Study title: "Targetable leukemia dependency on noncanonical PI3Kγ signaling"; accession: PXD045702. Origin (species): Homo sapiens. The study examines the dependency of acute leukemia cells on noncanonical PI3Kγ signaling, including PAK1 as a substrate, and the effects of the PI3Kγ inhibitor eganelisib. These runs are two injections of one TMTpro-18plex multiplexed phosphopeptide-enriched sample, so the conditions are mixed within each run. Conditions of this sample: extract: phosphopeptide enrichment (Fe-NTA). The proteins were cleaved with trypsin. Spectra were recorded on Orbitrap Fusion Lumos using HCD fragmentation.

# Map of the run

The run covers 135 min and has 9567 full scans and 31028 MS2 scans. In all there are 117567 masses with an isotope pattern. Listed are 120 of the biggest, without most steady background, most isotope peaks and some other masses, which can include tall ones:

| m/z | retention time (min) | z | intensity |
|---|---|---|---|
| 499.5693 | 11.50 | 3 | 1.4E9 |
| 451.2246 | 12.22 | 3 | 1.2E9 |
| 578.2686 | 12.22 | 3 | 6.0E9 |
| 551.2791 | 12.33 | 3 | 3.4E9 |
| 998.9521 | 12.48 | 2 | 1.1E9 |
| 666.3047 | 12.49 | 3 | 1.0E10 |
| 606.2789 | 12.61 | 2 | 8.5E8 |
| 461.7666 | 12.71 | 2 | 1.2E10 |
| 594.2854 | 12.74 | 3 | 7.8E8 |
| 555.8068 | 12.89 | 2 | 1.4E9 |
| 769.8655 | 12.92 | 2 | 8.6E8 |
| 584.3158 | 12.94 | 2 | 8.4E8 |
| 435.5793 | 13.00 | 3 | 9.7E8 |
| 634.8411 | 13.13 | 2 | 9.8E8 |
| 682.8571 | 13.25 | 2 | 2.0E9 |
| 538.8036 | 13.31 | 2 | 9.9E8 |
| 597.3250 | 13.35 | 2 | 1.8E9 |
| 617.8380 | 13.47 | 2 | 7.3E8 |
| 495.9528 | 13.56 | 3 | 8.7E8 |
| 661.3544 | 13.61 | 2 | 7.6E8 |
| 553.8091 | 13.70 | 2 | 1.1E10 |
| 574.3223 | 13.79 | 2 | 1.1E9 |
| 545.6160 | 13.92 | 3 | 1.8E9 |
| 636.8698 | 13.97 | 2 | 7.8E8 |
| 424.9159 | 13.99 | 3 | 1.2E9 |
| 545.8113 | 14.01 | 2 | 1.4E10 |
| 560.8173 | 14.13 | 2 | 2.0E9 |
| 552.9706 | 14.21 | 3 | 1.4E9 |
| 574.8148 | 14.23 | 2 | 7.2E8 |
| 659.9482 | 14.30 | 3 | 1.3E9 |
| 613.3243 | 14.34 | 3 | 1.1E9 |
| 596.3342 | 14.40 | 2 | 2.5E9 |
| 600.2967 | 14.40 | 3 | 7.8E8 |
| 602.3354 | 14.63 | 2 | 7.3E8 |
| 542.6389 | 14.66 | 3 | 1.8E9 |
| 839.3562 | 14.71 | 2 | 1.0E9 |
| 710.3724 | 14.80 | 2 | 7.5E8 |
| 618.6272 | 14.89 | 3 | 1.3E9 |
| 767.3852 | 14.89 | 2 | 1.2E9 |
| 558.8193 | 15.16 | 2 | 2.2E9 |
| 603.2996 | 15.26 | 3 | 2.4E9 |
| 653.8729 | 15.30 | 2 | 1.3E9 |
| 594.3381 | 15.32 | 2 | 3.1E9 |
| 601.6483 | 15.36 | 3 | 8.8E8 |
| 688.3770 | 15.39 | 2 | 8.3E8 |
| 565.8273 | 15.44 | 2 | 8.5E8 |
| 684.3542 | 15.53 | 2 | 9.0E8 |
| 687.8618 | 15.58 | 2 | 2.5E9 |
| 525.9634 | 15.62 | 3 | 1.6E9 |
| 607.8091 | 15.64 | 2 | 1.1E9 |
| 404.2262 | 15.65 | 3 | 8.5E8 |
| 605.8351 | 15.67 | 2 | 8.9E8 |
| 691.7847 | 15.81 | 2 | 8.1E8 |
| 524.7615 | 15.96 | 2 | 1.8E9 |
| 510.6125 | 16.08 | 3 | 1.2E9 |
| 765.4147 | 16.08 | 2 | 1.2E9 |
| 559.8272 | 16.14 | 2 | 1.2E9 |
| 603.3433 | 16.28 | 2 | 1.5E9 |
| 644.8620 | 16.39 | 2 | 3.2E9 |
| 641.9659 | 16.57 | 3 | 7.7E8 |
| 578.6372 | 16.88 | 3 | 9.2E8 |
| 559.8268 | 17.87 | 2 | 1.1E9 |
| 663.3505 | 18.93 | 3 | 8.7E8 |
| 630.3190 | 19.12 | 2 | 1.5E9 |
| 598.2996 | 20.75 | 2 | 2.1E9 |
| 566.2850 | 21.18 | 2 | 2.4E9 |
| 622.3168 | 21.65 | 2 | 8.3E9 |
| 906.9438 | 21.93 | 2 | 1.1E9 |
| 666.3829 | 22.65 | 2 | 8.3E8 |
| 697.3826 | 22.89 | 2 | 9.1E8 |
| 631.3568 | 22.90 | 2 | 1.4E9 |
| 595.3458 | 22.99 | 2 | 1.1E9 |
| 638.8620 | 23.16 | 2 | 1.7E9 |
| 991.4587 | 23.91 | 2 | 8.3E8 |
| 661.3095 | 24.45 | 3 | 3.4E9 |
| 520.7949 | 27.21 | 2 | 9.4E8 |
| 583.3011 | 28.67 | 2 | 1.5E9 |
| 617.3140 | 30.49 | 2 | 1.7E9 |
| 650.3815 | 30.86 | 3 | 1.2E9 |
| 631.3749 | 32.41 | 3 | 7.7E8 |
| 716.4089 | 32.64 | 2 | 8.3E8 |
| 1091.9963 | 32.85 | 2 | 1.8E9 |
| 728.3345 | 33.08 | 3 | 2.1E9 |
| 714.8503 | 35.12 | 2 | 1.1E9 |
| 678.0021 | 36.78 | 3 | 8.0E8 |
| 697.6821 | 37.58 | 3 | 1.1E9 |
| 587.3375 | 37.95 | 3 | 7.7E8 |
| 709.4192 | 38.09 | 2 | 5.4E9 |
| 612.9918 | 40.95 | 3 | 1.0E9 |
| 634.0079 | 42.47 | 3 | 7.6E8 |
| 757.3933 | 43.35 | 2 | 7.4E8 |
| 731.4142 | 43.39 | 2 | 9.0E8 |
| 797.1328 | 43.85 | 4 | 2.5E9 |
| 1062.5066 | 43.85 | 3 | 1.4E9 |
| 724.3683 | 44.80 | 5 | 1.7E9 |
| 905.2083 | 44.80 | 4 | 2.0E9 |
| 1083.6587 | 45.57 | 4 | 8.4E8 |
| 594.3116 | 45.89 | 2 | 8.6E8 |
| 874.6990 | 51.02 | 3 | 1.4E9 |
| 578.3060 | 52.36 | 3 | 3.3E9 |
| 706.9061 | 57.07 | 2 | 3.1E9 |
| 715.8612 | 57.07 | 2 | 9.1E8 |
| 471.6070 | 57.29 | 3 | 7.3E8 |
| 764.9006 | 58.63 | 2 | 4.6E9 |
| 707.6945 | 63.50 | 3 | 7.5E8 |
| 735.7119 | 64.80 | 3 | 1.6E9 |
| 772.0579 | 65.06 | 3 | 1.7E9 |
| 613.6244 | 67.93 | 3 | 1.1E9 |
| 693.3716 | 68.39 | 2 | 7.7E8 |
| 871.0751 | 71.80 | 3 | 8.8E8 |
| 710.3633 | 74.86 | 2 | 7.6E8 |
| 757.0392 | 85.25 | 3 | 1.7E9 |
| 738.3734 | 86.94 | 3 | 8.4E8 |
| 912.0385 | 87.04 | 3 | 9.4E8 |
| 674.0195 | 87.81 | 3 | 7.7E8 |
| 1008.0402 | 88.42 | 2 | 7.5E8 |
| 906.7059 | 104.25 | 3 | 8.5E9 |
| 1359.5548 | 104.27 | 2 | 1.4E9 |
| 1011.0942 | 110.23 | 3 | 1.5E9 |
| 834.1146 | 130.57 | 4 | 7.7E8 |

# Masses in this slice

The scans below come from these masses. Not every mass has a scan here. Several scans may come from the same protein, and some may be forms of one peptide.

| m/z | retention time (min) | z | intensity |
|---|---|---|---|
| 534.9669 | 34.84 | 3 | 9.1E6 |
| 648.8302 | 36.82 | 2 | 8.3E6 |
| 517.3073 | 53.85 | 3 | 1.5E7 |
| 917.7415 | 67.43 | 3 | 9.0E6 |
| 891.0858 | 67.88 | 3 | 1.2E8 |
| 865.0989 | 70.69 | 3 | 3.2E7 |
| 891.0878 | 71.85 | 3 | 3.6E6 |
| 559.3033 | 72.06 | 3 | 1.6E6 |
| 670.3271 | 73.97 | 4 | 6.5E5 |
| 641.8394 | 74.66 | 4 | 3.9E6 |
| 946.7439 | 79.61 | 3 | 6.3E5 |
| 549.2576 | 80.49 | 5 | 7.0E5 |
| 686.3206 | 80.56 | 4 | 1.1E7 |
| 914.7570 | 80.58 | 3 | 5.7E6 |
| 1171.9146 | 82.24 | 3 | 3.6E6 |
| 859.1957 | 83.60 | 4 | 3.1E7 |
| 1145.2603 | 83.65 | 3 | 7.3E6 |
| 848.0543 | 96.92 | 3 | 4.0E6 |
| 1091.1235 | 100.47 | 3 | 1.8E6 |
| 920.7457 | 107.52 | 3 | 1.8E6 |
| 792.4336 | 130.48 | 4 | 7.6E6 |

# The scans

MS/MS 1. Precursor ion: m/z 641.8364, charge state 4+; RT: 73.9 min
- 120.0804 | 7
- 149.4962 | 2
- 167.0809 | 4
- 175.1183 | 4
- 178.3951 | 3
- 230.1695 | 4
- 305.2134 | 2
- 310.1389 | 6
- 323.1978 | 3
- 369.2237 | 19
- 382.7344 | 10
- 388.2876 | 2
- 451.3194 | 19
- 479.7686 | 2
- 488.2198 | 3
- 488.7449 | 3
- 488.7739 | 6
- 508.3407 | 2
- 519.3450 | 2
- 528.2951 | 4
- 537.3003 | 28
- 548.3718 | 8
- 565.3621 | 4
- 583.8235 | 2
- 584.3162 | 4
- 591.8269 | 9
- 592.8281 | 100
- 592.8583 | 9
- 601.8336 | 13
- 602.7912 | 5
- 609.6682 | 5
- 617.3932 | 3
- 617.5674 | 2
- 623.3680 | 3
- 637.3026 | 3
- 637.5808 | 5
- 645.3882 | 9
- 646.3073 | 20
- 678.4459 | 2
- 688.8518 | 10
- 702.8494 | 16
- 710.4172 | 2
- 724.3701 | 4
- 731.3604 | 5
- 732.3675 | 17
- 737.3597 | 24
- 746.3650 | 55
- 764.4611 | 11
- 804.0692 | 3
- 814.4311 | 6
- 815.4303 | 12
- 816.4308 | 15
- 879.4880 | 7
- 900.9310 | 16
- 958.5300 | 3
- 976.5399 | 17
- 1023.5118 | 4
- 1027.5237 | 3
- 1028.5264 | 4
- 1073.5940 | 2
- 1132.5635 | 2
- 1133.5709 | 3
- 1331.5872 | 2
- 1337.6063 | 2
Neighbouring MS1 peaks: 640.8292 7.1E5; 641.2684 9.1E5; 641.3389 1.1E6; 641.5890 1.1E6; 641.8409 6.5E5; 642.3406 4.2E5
Proposed sequence: (+304.21)-EEC(+57.02)PRPMSISPPDFS(-18.01)PK(+304.21)
ID confidence: 90%
From: Microtubule-associated protein 1B (MAP1B, P46821)
Peak assignments: 120.08 is Imm-F | 167.08 is internal S(-18.01)P | 305.21 is cleaved tag | 310.14 is internal PPD | 382.73 is y4++ | 451.32 is y1 | 479.77 is y6-H2O++ | 488.74 is b5++ | 488.77 is y6++ | 528.30 is y7-H2O++ | 537.30 is y7++ | 548.37 is y2 | 602.79 is b7++ | 617.39 is y3 | 637.30 is b8-H2O++ | 637.58 is precursor-NH3++++ | 646.31 is b8++ | 702.85 is b9++ | 737.36 is b10-H2O++ | 746.37 is b10++ | 764.46 is y4 | 879.49 is y5 | 900.93 is b13++ | 958.53 is y6-H2O | 976.54 is y6 | 1073.59 is y7

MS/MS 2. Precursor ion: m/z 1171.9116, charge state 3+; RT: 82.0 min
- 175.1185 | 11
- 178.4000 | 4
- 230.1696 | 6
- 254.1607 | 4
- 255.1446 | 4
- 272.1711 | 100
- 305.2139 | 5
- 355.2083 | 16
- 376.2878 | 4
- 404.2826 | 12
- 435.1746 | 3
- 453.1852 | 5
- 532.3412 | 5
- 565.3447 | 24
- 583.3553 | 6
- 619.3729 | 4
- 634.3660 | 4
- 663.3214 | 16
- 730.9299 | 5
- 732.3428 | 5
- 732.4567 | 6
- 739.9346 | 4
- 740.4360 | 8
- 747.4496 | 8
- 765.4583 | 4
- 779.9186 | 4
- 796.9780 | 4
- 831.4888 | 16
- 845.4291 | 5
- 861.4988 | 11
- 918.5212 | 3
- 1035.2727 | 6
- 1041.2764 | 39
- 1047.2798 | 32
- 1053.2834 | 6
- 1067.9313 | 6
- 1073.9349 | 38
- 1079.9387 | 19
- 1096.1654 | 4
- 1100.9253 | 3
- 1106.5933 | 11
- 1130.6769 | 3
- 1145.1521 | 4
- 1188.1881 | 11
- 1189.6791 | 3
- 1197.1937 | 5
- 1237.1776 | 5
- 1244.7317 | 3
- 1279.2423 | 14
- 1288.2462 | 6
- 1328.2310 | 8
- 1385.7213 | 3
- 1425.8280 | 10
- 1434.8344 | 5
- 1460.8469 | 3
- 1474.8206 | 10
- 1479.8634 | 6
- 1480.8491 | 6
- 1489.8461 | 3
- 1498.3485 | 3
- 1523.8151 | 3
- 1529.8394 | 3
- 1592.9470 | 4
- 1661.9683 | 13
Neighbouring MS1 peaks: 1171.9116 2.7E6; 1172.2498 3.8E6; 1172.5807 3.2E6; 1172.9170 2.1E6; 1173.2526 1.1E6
Proposed sequence: (+304.21)-VQSLEGEK(+304.21)LS(+79.97)PK(+304.21)S(+79.97)DIS(+79.97)PLT(+79.97)PR
ID confidence: 99%
From: Microtubule-associated protein 1B (MAP1B, P46821)
Peak assignments: 175.12 is y1 | 254.16 is y2-H2O | 255.14 is y2-NH3 | 272.17 is y2 | 305.21 is cleaved tag | 355.21 is y3-H3PO4 | 376.29 is a1 | 404.28 is b1 | 435.17 is y3-H2O | 453.19 is y3 | 532.34 is b2 | 565.34 is y5-H3PO4 | 619.37 is b3 | 663.32 is y5 | 732.34 is y6-H3PO4 | 732.46 is b4 | 740.44 is b8++ | 796.98 is b9++ | 831.49 is b10-H3PO4++ | 845.43 is y7-H3PO4 | 861.50 is b5 | 918.52 is b6 | 1096.17 is b12-H3PO4++ | 1145.15 is b12++ | 1237.18 is b14-H3PO4++ | 1479.86 is b8 | 1592.95 is b9 | 1661.97 is b10-H3PO4

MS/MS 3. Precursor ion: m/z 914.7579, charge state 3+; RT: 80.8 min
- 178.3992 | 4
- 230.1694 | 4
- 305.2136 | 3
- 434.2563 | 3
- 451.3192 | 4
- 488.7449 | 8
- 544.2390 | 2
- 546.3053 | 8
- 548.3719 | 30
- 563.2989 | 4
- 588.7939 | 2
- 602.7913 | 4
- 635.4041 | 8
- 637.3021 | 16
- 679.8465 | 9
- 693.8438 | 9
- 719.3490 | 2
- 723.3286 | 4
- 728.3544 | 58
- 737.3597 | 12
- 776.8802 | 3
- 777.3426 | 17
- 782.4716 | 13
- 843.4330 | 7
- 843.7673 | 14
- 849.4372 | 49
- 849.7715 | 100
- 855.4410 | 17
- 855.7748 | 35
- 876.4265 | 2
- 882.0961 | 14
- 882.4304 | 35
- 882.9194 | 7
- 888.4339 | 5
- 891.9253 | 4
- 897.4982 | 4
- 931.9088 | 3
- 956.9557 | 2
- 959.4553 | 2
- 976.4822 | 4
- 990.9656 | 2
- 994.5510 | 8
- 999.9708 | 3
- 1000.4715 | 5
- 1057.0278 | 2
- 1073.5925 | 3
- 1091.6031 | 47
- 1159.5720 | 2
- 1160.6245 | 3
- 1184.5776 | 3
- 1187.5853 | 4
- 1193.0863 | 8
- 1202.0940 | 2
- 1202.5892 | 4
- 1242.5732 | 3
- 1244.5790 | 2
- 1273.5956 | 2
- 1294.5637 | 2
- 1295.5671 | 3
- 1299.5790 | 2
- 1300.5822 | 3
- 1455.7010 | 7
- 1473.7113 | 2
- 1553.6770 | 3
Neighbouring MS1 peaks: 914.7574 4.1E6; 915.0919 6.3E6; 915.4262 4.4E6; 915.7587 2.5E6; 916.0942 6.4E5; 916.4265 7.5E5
Compared with scan 1, the neutral mass is about 177.94 Da heavier. Recurring here: that scan's b5++, b7++, y1 and y2.
Proposed sequence: (+304.21)-EEC(+57.02)PRPMS(+79.97)IS(+79.97)PPDFSPK(+304.21)
ID confidence: 99%
From: Microtubule-associated protein 1B (MAP1B, P46821)
Peak assignments: 305.21 is cleaved tag | 434.26 is b1 | 451.32 is y1 | 488.74 is b5++ | 544.24 is internal PPDFS | 546.31 is y7++ | 548.37 is y2 | 563.30 is b2 | 602.79 is b7++ | 635.40 is y3 | 637.30 is b8-H3PO4++ | 693.84 is b9-H3PO4++ | 723.33 is b3 | 777.34 is b10-H3PO4++ | 782.47 is y4 | 882.10 is precursor-H3PO4+++ | 882.43 is precursor-H3PO4+++ 13C | 897.50 is y5 | 931.91 is b13-H3PO4++ | 959.46 is b5-NH3 | 976.48 is b5 | 994.55 is y6 | 1073.59 is y7-H2O | 1091.60 is y7 | 1160.62 is y8-H3PO4 | 1273.60 is b8-H3PO4 | 1553.68 is b10-H3PO4

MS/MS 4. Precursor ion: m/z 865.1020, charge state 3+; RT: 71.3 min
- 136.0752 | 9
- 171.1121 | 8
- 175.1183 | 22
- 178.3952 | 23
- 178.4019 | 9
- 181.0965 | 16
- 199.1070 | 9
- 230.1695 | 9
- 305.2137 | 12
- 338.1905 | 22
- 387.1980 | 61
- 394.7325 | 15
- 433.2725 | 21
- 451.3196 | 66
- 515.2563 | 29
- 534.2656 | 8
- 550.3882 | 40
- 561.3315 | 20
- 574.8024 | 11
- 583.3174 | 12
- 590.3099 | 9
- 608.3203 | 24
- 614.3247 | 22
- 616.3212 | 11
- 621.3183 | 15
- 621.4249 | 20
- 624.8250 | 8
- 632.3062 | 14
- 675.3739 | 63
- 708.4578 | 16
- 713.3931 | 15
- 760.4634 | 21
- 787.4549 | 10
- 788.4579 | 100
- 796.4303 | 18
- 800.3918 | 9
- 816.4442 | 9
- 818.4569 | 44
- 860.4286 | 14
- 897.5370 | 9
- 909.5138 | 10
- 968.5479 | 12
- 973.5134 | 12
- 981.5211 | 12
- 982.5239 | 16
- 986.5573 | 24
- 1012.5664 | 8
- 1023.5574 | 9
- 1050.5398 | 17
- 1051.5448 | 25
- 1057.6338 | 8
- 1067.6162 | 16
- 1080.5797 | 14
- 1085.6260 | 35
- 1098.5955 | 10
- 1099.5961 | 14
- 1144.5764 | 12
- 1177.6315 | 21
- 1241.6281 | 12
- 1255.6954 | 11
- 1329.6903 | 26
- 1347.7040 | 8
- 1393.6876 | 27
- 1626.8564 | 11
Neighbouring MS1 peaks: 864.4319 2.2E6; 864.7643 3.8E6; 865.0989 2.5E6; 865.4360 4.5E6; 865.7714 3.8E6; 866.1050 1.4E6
Proposed sequence: (+304.21)-ESSPLYS(+79.97)PTFSDSTSAVK(+304.21) at M+2
ID confidence: 90%
From: Microtubule-associated protein 1B (MAP1B, P46821)
Peak assignments: 136.08 is Imm-Y | 305.21 is cleaved tag | 451.32 is y1 | 550.39 is y2 | 590.31 is b3-H2O | 608.32 is b3 | 614.32 is y9-H2O++ | 621.42 is y3 | 708.46 is y4 | 818.46 is b5 | 981.52 is b6 | 982.52 is b6 13C | 1050.54 is b7-H3PO4 | 1051.54 is b7-H3PO4 13C | 1080.58 is y8-H2O | 1098.60 is y8 | 1099.60 is y8 13C | 1329.69 is y10-NH3

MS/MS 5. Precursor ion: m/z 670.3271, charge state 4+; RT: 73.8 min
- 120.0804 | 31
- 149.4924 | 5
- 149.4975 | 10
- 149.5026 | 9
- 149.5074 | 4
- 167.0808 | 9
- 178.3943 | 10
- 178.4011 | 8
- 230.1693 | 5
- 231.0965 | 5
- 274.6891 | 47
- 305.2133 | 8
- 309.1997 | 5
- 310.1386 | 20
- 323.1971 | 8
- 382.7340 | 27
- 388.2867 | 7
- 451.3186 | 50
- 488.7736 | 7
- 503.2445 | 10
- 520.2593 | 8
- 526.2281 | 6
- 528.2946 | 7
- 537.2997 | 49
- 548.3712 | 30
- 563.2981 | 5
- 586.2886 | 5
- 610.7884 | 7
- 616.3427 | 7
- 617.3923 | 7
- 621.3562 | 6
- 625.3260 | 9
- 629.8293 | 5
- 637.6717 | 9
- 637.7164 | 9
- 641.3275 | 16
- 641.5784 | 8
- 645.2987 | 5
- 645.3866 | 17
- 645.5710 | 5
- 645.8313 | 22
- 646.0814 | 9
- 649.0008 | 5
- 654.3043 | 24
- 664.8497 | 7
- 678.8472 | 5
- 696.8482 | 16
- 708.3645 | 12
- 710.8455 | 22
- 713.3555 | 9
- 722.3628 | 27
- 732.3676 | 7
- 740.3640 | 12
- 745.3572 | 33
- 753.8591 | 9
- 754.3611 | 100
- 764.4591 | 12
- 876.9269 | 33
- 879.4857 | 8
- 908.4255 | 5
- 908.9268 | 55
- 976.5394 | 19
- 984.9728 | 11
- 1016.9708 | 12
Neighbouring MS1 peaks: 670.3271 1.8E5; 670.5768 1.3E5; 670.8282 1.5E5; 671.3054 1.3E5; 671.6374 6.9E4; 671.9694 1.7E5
Compared with scan 3, the neutral mass is about 63.97 Da lighter. The peaks in common include that scan's b2, y1 and y2.
Proposed sequence: (+304.21)-EEC(+57.02)PRPM(+15.99)SISPPDFS(+79.97)PK(+304.21)
ID confidence: 99%
From: Microtubule-associated protein 1B (MAP1B, P46821)
Peak assignments: 120.08 is Imm-F | 274.69 is y2++ | 305.21 is cleaved tag | 309.20 is y3-H3PO4++ | 310.14 is internal PPD | 382.73 is y4-H3PO4++ | 451.32 is y1 | 488.77 is y6-H3PO4++ | 537.30 is y7-H3PO4++ | 548.37 is y2 | 563.30 is b2 | 586.29 is y7++ | 610.79 is b7++ | 617.39 is y3-H3PO4 | 645.30 is b8-H2O++ | 645.83 is precursor-H3PO4++++ | 646.08 is precursor-H3PO4++++ 13C | 654.30 is b8++ | 710.85 is b9++ | 745.36 is b10-H2O++ | 754.36 is b10++ | 764.46 is y4-H3PO4 | 879.49 is y5-H3PO4 | 908.93 is b13++ | 976.54 is y6-H3PO4 | 1016.97 is b15-H3PO4++

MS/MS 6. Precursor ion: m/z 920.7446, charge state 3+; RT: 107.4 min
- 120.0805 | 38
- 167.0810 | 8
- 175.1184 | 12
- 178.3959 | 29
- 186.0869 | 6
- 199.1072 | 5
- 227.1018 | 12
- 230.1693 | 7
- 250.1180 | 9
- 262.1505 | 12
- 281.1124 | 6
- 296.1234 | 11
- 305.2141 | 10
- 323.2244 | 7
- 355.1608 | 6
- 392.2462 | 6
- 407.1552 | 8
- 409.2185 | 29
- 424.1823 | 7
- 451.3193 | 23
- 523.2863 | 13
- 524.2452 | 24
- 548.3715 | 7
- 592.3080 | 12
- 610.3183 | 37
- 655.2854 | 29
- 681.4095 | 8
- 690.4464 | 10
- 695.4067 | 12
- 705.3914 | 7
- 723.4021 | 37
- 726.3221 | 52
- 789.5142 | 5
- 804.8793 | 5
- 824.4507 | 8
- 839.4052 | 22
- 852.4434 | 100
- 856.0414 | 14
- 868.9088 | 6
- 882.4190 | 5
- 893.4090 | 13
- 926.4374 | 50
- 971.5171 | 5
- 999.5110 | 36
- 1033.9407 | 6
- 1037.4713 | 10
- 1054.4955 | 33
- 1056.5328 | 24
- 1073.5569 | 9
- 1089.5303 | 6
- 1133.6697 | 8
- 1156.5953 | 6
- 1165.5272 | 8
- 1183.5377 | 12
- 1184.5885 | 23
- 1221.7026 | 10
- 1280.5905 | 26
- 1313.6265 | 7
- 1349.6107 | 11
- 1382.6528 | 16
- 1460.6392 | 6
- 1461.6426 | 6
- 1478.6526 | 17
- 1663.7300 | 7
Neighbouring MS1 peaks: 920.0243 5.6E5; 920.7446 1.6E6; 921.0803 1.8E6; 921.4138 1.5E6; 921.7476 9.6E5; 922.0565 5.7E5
Proposed sequence: (+304.21)-SMSIEFGQES(+79.97)PEQSLAMDFSR
ID confidence: 99%
From: Microtubule-associated protein 1B (MAP1B, P46821)
Peak assignments: 120.08 is Imm-F | 175.12 is y1 | 186.09 is internal GQ | 199.11 is internal PE-CO | 227.10 is internal PE | 262.15 is y2 | 305.21 is cleaved tag | 355.16 is internal PEQ | 392.25 is b1 | 409.22 is y3 | 523.29 is b2 | 524.25 is y4 | 592.31 is b3-H2O | 610.32 is b3 | 655.29 is y5 | 695.41 is a4 | 705.39 is b4-H2O | 723.40 is b4 | 726.32 is y6 | 824.45 is a5 | 839.41 is y7 | 852.44 is b5 | 926.44 is y8 | 971.52 is a6 | 999.51 is b6 | 1037.47 is y9-NH3 | 1054.50 is y9 | 1056.53 is b7 | 1156.60 is a8 | 1165.53 is y10-H2O | 1183.54 is y10 | 1184.59 is b8 | 1280.59 is y11 | 1313.63 is b9 | 1349.61 is y12-H3PO4 | 1382.65 is b10-H3PO4 | 1478.65 is y13-H3PO4 | 1663.73 is y15-H3PO4

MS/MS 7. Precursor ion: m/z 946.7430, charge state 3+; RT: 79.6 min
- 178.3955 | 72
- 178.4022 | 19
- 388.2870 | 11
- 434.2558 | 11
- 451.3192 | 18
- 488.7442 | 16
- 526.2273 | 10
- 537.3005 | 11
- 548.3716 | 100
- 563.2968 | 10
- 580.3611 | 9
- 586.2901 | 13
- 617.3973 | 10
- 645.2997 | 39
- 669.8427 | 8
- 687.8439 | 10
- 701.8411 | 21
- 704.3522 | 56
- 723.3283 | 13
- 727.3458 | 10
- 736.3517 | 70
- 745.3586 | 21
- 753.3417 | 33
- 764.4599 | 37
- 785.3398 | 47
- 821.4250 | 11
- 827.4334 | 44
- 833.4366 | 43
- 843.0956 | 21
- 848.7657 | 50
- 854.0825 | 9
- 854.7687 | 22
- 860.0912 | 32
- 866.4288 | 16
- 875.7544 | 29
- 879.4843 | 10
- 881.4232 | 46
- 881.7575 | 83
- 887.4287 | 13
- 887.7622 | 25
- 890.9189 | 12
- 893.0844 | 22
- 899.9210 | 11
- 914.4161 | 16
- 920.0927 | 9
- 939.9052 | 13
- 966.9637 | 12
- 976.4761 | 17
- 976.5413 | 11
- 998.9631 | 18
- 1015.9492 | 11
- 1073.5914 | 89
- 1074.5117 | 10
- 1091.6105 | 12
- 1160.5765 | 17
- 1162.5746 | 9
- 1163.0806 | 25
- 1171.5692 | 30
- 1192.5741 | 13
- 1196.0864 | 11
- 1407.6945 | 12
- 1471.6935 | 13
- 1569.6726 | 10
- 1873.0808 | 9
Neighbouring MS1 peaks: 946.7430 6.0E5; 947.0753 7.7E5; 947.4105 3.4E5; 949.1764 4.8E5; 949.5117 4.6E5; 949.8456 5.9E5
Against scan 5, the neutral mass is about 159.93 Da heavier. Shared peaks include that scan's b2, y1, y2 and y7++.
Proposed sequence: (+304.21)-EEC(+57.02)PRPM(+15.99)S(+79.97)IS(+79.97)PPDFS(+79.97)PK(+304.21)
ID confidence: 99%
From: Microtubule-associated protein 1B (MAP1B, P46821)
Peak assignments: 434.26 is b1 | 451.32 is y1 | 488.74 is b5++ | 537.30 is y7-H3PO4++ | 548.37 is y2 | 563.30 is b2 | 586.29 is y7++ | 617.40 is y3-H3PO4 | 645.30 is b8-H3PO4++ | 701.84 is b9-H3PO4++ | 723.33 is b3 | 764.46 is y4-H3PO4 | 785.34 is b10-H3PO4++ | 879.48 is y5-H3PO4 | 939.91 is b13-H3PO4++ | 976.48 is b5 | 976.54 is y6-H3PO4 | 1073.59 is y7-H3PO4 | 1074.51 is y6 | 1171.57 is y7 | 1569.67 is b10-H3PO4

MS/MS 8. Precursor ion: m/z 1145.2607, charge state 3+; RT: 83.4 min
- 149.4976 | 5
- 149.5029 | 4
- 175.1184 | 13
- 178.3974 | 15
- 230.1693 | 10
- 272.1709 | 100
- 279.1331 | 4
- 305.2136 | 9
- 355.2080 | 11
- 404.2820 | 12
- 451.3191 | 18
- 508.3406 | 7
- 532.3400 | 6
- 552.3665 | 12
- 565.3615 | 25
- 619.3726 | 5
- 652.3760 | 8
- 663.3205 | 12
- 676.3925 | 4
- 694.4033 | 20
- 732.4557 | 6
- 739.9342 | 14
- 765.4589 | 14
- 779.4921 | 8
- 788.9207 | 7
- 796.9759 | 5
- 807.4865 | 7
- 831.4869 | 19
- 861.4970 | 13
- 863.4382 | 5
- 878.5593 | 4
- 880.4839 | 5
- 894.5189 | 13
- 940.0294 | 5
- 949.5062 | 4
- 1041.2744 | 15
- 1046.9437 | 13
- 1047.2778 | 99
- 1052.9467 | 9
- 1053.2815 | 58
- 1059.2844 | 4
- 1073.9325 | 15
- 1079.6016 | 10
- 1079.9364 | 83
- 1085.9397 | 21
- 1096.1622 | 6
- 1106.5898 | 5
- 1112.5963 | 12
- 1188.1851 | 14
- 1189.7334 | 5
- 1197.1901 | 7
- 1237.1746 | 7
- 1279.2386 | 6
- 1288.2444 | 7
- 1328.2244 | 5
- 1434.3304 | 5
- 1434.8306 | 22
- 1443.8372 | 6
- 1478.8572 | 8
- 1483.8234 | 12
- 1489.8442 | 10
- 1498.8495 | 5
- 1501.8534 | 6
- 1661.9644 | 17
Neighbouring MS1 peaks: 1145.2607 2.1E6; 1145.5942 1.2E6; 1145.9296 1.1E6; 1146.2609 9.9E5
Relative to scan 2, the neutral mass is about 79.95 Da lighter. Recurring here: scan 2's b2, b3, b4, b5, b9++, y1, y2 and y5.
Proposed sequence: (+304.21)-VQSLEGEK(+304.21)LS(+79.97)PK(+304.21)S(+79.97)DISPLT(+79.97)PR
ID confidence: 98%
From: Microtubule-associated protein 1B (MAP1B, P46821)
Peak assignments: 175.12 is y1 | 272.17 is y2 | 305.21 is cleaved tag | 355.21 is y3-H3PO4 | 404.28 is b1 | 532.34 is b2 | 619.37 is b3 | 652.38 is y6-H3PO4 | 663.32 is y5 | 732.46 is b4 | 765.46 is y7-H3PO4 | 788.92 is y11-H3PO4++ | 796.98 is b9++ | 831.49 is b10-H3PO4++ | 861.50 is b5 | 863.44 is y7 | 880.48 is b10++ | 1096.16 is b12-H3PO4++ | 1112.60 is precursor-H3PO4+++ | 1237.17 is b14-H3PO4++ | 1661.96 is b10-H3PO4

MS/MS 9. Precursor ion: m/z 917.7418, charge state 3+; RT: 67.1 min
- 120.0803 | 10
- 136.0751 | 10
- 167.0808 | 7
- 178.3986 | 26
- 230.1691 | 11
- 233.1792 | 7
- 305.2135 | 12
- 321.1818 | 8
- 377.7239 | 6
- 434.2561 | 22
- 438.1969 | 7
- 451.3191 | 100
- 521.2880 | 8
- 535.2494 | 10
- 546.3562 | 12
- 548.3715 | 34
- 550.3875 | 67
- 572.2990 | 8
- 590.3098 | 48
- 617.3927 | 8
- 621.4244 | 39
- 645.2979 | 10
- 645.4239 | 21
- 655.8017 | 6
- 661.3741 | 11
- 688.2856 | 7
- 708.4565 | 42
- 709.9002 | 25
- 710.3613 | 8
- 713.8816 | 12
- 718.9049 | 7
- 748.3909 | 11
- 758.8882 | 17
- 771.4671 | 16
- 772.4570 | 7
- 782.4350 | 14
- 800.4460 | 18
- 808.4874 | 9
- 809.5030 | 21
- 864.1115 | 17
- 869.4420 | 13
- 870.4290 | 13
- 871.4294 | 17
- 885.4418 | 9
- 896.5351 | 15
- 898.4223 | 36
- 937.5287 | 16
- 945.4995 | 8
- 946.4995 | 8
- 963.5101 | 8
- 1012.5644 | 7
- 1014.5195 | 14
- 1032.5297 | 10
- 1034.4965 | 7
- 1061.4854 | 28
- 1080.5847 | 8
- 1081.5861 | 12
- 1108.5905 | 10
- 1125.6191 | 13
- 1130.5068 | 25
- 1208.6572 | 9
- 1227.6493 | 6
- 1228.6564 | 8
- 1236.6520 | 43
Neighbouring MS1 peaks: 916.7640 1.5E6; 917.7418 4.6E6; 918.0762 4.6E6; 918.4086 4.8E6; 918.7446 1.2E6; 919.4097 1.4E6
Proposed sequence: (+304.21)-ESS(+79.97)PLYS(+79.97)PTFS(+79.97)DSTSAVK(+304.21)
ID confidence: 90%
From: Microtubule-associated protein 1B (MAP1B, P46821)
Peak assignments: 120.08 is Imm-F | 136.08 is Imm-Y | 305.21 is cleaved tag | 434.26 is b1 | 451.32 is y1 | 521.29 is b2 | 550.39 is y2 | 590.31 is b3-H3PO4 | 621.42 is y3 | 688.29 is b3 | 708.46 is y4 | 800.45 is b5-H3PO4 | 809.50 is y5 | 870.43 is a5 | 896.54 is y6 | 898.42 is b5 | 963.51 is b6-H3PO4 | 1061.49 is b6 | 1080.58 is y8-H3PO4 | 1130.51 is b7-H3PO4 | 1227.65 is y9-H3PO4 | 1228.66 is y9-H3PO4 13C

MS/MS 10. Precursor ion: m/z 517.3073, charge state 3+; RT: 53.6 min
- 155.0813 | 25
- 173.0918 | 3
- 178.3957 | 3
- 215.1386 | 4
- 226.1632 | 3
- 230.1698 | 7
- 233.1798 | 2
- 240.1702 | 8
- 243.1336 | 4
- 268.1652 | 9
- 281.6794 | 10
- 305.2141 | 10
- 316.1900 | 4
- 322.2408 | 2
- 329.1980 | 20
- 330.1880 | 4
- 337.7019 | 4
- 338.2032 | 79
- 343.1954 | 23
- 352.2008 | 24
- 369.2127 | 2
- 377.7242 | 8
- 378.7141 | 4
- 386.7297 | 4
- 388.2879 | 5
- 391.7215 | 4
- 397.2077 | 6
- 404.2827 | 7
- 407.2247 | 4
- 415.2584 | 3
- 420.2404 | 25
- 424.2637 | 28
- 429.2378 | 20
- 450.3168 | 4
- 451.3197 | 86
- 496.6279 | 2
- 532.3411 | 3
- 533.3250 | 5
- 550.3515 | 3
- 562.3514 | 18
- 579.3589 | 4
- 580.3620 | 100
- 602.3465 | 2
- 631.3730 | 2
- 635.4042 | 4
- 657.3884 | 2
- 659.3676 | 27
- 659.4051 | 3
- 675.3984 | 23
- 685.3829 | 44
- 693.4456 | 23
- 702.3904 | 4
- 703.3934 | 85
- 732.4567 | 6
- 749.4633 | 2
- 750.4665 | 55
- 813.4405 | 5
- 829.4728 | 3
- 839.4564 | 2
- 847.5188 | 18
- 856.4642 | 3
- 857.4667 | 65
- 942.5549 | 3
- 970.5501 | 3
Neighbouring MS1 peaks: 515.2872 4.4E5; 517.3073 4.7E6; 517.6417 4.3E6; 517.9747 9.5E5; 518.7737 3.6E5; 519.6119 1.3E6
Proposed sequence: (+304.21)-DLS(-18.01)TPGLEK(+304.21)
ID confidence: 65%
Runners-up: (+304.21)-DLST(-18.01)PGLEK(+304.21) - 20%
From: Microtubule-associated protein 1B (MAP1B, P46821)
Peak assignments (first sequence): 155.08 is internal PG | 215.14 is internal LE-CO | 226.16 is y1++ | 243.13 is internal LE | 268.17 is internal PGL | 281.68 is y2-H2O++ | 305.21 is cleaved tag | 369.21 is internal TPGL | 397.21 is internal PGLE | 415.26 is y5-H2O++ | 420.24 is b1 | 424.26 is y5++ | 451.32 is y1 | 533.33 is b2 | 562.35 is y2-H2O | 580.36 is y2 | 602.35 is b3 | 675.40 is a4 | 685.38 is b4-H2O | 693.45 is y3 | 703.39 is b4 | 732.46 is y4-H2O | 750.47 is y4 | 829.47 is a6 | 839.46 is b6-H2O | 847.52 is y5 | 857.47 is b6 | 942.55 is a7 | 970.55 is b7

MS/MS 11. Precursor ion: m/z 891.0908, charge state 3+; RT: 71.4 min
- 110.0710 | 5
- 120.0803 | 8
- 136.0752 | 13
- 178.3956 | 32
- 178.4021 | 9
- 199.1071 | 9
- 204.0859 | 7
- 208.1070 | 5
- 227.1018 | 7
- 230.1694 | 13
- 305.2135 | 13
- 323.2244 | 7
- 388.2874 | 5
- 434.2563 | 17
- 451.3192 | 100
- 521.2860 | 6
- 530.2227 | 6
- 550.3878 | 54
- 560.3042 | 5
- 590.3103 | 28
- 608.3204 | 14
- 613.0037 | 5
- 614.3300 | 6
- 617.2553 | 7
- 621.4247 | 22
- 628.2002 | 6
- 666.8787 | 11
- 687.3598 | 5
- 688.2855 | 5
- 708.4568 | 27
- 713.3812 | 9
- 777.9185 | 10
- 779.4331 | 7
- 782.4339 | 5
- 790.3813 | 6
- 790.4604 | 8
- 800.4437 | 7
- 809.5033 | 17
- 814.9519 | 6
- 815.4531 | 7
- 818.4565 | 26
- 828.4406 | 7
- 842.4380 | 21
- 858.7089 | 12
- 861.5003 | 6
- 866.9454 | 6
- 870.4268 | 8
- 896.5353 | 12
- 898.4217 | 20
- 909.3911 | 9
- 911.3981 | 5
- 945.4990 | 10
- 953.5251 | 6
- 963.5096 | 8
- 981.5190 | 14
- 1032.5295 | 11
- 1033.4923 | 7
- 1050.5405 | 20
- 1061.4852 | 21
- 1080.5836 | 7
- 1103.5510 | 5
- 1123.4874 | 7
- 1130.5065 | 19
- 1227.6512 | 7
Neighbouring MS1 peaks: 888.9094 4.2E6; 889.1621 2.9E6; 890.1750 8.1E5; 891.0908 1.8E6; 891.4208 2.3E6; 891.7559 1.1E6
Relative to scan 9, the neutral mass is about 79.95 Da lighter. Recurring here: that scan's b5, b6, y1, y2, y3, y4, y5 and y6.
Proposed sequence: (+304.21)-ESS(+79.97)PLYSPTFS(+79.97)DSTSAVK(+304.21)
ID confidence: 60%
Runners-up: (+304.21)-ESSPLYS(+79.97)PTFS(+79.97)DSTSAVK(+304.21) - 25%
From: Microtubule-associated protein 1B (MAP1B, P46821)
Peak assignments (first sequence): 120.08 is Imm-F | 136.08 is Imm-Y | 199.11 is internal PT | 305.21 is cleaved tag | 434.26 is b1 | 451.32 is y1 | 521.29 is b2 | 550.39 is y2 | 590.31 is b3-H3PO4 | 614.33 is y9-H3PO4++ | 621.42 is y3 | 628.20 is internal PTFS(+79.97)D | 687.36 is b4-H3PO4 | 688.29 is b3 | 708.46 is y4 | 713.38 is y11-H3PO4++ | 800.44 is b5-H3PO4 | 809.50 is y5 | 870.43 is a5 | 896.54 is y6 | 898.42 is b5 | 963.51 is b6-H3PO4 | 1033.49 is a6 | 1050.54 is b7-H3PO4 | 1061.49 is b6 | 1080.58 is y8-H3PO4 | 1130.51 is b7-H2O | 1227.65 is y9-H3PO4

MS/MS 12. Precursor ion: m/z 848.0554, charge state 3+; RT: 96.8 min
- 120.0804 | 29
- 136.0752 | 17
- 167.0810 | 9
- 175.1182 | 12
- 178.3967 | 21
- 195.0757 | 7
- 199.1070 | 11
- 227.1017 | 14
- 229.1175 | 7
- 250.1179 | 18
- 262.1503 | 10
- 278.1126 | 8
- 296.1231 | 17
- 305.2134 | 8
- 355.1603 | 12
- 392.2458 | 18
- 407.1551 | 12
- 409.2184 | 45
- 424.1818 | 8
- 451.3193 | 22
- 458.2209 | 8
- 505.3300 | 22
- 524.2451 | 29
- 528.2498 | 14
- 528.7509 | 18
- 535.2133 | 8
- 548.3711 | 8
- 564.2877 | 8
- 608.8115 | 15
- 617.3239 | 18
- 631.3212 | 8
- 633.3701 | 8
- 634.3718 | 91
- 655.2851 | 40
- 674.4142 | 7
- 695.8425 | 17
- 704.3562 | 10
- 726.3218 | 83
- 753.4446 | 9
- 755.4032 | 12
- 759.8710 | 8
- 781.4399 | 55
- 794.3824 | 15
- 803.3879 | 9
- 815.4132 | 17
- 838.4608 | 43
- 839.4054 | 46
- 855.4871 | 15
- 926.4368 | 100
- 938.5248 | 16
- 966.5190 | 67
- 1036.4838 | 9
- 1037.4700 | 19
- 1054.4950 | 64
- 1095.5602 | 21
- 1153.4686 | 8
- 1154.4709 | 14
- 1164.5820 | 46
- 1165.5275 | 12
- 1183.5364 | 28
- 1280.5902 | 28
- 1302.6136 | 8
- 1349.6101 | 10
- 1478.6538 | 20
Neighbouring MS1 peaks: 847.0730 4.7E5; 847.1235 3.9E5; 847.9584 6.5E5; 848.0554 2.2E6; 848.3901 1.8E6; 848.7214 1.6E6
Compared with scan 6, this peptide measures about 218.07 Da lighter. The peaks in common include scan 6's y4, y5, y6, y7, y8, y9, y10 and y11. Shifted by that mass: scan 6's b4 to 505.33 (b2 here), b5 to 634.37 (b3 here), b6 to 781.44 (b4 here), b7 to 838.46 (b5 here), b8 to 966.52 (b6 here).
Proposed sequence: (+304.21)-SIEFGQES(+79.97)PEQSLAMDFSR
ID confidence: 99%
From: Microtubule-associated protein 1B (MAP1B, P46821)
Peak assignments: 120.08 is Imm-F | 175.12 is y1 | 199.11 is internal PE-CO | 227.10 is internal PE | 262.15 is y2 | 305.21 is cleaved tag | 355.16 is internal PEQ | 392.25 is b1 | 409.22 is y3 | 458.22 is internal EQSL | 505.33 is b2 | 524.25 is y4 | 634.37 is b3 | 655.29 is y5 | 726.32 is y6 | 753.44 is a4 | 781.44 is b4 | 838.46 is b5 | 839.41 is y7 | 926.44 is y8 | 938.52 is a6 | 966.52 is b6 | 1036.48 is y9-H2O | 1037.47 is y9-NH3 | 1054.50 is y9 | 1095.56 is b7 | 1164.58 is b8-H3PO4 | 1165.53 is y10-H2O | 1183.54 is y10 | 1280.59 is y11 | 1349.61 is y12-H3PO4 | 1478.65 is y13-H3PO4

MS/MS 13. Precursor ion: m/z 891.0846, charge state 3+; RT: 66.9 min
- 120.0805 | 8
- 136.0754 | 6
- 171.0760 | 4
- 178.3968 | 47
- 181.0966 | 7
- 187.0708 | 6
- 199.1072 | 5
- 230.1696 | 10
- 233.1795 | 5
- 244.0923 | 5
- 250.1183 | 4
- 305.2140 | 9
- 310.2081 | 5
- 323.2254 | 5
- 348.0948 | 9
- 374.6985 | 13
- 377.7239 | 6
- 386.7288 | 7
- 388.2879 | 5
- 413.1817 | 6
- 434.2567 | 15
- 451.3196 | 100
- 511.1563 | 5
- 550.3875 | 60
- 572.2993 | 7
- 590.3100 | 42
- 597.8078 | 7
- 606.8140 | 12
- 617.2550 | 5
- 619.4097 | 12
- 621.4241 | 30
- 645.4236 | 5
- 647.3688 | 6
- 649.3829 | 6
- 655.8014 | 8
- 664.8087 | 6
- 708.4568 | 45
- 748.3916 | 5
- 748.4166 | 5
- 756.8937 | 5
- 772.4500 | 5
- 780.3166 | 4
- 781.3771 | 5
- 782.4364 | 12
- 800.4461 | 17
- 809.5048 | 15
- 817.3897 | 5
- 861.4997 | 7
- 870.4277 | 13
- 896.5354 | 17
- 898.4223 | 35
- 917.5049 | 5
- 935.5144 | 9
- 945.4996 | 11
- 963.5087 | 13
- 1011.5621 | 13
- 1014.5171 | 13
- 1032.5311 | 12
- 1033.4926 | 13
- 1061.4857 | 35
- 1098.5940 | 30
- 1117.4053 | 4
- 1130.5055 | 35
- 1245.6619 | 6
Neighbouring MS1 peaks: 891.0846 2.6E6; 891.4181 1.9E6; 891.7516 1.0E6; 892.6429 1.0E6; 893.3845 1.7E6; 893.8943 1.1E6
Compared with scan 9, the neutral mass is about 79.97 Da lighter. Recurring here: scan 9's b5, b6, y1, y2, y3, y4, y5 and y6.
Proposed sequence: (+304.21)-ESS(+79.97)PLYS(+79.97)PTFSDSTSAVK(+304.21)
ID confidence: 80%
Runners-up: (+304.21)-ES(+79.97)SPLYS(+79.97)PTFSDSTSAVK(+304.21) - 15%
From: Microtubule-associated protein 1B (MAP1B, P46821)
Peak assignments (first sequence): 120.08 is Imm-F | 136.08 is Imm-Y | 181.10 is internal PT-H2O | 199.11 is internal PT | 305.21 is cleaved tag | 434.26 is b1 | 451.32 is y1 | 550.39 is y2 | 590.31 is b3-H3PO4 | 621.42 is y3 | 708.46 is y4 | 756.89 is y12-H3PO4++ | 800.45 is b5-H3PO4 | 809.50 is y5 | 870.43 is a5 | 896.54 is y6 | 898.42 is b5 | 963.51 is b6-H3PO4 | 1011.56 is y7 | 1033.49 is a6 | 1061.49 is b6 | 1098.59 is y8 | 1130.51 is b7-H3PO4 | 1245.66 is y9

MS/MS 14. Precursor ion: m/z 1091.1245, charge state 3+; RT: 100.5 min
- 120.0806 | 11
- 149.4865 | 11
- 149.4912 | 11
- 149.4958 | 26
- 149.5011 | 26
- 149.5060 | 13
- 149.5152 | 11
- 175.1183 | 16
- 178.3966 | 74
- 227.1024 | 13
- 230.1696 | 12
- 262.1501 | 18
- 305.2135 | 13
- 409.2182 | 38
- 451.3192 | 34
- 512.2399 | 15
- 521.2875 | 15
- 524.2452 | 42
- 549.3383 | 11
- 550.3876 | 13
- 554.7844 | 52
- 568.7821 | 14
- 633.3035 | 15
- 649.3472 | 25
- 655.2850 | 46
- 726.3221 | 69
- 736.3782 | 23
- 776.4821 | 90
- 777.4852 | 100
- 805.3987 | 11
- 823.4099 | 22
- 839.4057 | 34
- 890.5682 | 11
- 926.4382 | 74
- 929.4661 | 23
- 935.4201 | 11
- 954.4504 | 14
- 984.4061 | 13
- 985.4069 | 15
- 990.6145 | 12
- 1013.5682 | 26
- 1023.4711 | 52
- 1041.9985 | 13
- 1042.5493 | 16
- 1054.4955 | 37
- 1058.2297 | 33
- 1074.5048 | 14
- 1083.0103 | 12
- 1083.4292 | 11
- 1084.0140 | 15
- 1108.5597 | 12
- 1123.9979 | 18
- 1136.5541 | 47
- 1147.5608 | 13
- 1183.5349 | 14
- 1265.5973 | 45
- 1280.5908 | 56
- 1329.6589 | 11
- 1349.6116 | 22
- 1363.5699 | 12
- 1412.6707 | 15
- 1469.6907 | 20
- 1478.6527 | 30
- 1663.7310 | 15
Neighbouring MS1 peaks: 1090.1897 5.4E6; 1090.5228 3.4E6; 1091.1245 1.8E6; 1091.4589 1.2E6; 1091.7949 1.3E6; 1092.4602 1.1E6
Relative to scan 6, the neutral mass is about 511.14 Da heavier. Recurring here: that scan's y4, y5, y6, y7, y8, y9, y10 and y11. Moved by the same mass: scan 6's b5 to 1363.57 (b9 here).
Proposed sequence: (+304.21)-SEQSSMS(+79.97)IEFGQES(+79.97)PEQSLAMDFSR
ID confidence: 99%
From: Microtubule-associated protein 1B (MAP1B, P46821)
Peak assignments: 120.08 is Imm-F | 175.12 is y1 | 227.10 is internal PE | 262.15 is y2 | 305.21 is cleaved tag | 409.22 is y3 | 521.29 is b2 | 524.25 is y4 | 649.35 is b3 | 655.29 is y5 | 726.32 is y6 | 736.38 is b4 | 805.40 is b5-H2O | 823.41 is b5 | 839.41 is y7 | 926.44 is y8 | 954.45 is b6 | 1023.47 is b7-H3PO4 | 1054.50 is y9 | 1136.55 is b8-H3PO4 | 1183.53 is y10 | 1265.60 is b9-H3PO4 | 1280.59 is y11 | 1349.61 is y12-H3PO4 | 1363.57 is b9 | 1412.67 is b10-H3PO4 | 1469.69 is b11-H3PO4 | 1478.65 is y13-H3PO4 | 1663.73 is y15-H3PO4

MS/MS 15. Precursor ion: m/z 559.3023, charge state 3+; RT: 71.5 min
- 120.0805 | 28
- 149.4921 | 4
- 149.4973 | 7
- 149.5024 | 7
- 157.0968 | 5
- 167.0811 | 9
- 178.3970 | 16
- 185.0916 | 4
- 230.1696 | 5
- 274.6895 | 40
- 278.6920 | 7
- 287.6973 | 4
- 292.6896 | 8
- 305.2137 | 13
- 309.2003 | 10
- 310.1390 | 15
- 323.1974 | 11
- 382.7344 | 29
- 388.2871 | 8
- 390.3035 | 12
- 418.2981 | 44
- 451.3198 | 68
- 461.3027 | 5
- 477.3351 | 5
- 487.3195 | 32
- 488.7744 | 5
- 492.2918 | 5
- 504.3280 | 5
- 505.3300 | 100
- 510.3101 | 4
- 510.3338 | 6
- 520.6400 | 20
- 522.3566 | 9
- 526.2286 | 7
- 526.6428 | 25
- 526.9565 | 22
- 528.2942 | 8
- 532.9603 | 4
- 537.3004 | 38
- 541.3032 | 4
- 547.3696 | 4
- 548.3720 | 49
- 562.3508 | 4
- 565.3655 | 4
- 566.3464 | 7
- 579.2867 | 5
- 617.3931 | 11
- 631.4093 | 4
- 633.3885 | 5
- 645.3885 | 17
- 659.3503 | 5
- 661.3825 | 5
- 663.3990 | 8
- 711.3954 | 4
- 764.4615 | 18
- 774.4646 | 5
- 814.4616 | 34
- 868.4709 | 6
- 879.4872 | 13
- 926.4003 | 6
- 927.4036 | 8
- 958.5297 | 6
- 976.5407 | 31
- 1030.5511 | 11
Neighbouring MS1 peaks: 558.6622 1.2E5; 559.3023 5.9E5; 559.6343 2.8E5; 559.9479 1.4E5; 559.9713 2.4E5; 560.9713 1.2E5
Compared with scan 5, this peptide measures about 1002.39 Da lighter. Recurring here: that scan's y1, y2 and y2++.
Proposed sequence: (+304.21)-ISPPDFS(+79.97)PK(+304.21)
ID confidence: 99%
From: Microtubule-associated protein 1B (MAP1B, P46821)
Peak assignments: 120.08 is Imm-F | 157.10 is internal SP-CO | 167.08 is internal SP-H2O | 185.09 is internal SP | 274.69 is y2++ | 305.21 is cleaved tag | 309.20 is y3-H3PO4++ | 310.14 is internal PPD | 382.73 is y4-H3PO4++ | 390.30 is a1 | 418.30 is b1 | 451.32 is y1 | 477.34 is a2 | 487.32 is b2-H2O | 488.77 is y6-H3PO4++ | 505.33 is b2 | 526.64 is precursor-H3PO4+++ | 537.30 is y7-H3PO4++ | 548.37 is y2 | 617.39 is y3-H3PO4 | 764.46 is y4-H3PO4 | 814.46 is b5 | 879.49 is y5-H3PO4 | 976.54 is y6-H3PO4 | 1030.55 is b7-H3PO4

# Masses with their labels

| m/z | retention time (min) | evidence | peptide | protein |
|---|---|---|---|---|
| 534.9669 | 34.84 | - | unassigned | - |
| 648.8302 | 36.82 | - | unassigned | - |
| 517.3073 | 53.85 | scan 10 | (+304.21)-DLS(-18.01)TPGLEK(+304.21) (site uncertain) | MAP1B |
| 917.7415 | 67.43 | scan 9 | (+304.21)-ESS(+79.97)PLYS(+79.97)PTFS(+79.97)DSTSAVK(+304.21) | MAP1B |
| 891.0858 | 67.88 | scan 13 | (+304.21)-ESS(+79.97)PLYS(+79.97)PTFSDSTSAVK(+304.21) (site uncertain) | MAP1B |
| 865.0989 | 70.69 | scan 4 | (+304.21)-ESSPLYS(+79.97)PTFSDSTSAVK(+304.21) at M+2 | MAP1B |
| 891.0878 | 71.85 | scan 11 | (+304.21)-ESS(+79.97)PLYSPTFS(+79.97)DSTSAVK(+304.21) (site uncertain) | MAP1B |
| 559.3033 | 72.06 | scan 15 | (+304.21)-ISPPDFS(+79.97)PK(+304.21) | MAP1B |
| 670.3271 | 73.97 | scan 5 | (+304.21)-EEC(+57.02)PRPM(+15.99)SISPPDFS(+79.97)PK(+304.21) | MAP1B |
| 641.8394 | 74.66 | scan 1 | (+304.21)-EEC(+57.02)PRPMSISPPDFS(-18.01)PK(+304.21) | MAP1B |
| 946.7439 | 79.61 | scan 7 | (+304.21)-EEC(+57.02)PRPM(+15.99)S(+79.97)IS(+79.97)PPDFS(+79.97)PK(+304.21) | MAP1B |
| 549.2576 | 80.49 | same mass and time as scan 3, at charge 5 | (+304.21)-EEC(+57.02)PRPMS(+79.97)IS(+79.97)PPDFSPK(+304.21) | MAP1B |
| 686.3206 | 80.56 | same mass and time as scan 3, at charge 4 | (+304.21)-EEC(+57.02)PRPMS(+79.97)IS(+79.97)PPDFSPK(+304.21) | MAP1B |
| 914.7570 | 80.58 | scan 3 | (+304.21)-EEC(+57.02)PRPMS(+79.97)IS(+79.97)PPDFSPK(+304.21) | MAP1B |
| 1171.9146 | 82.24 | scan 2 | (+304.21)-VQSLEGEK(+304.21)LS(+79.97)PK(+304.21)S(+79.97)DIS(+79.97)PLT(+79.97)PR | MAP1B |
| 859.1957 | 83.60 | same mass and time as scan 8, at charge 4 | (+304.21)-VQSLEGEK(+304.21)LS(+79.97)PK(+304.21)S(+79.97)DISPLT(+79.97)PR | MAP1B |
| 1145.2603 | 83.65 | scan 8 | (+304.21)-VQSLEGEK(+304.21)LS(+79.97)PK(+304.21)S(+79.97)DISPLT(+79.97)PR | MAP1B |
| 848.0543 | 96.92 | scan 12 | (+304.21)-SIEFGQES(+79.97)PEQSLAMDFSR | MAP1B |
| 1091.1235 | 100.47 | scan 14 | (+304.21)-SEQSSMS(+79.97)IEFGQES(+79.97)PEQSLAMDFSR | MAP1B |
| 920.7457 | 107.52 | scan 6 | (+304.21)-SMSIEFGQES(+79.97)PEQSLAMDFSR | MAP1B |
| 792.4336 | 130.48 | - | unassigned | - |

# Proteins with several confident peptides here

- Scans 1, 2, 3, 4, 5, 6, 7, 8, 9, 10, 11, 12, 13, 14 and 15: 8 peptides of Microtubule-associated protein 1B (MAP1B, P46821). These scans cover residues 1611-1627, 1640-1664, 1770-1808 and 1850-1858 of its 2468 residues.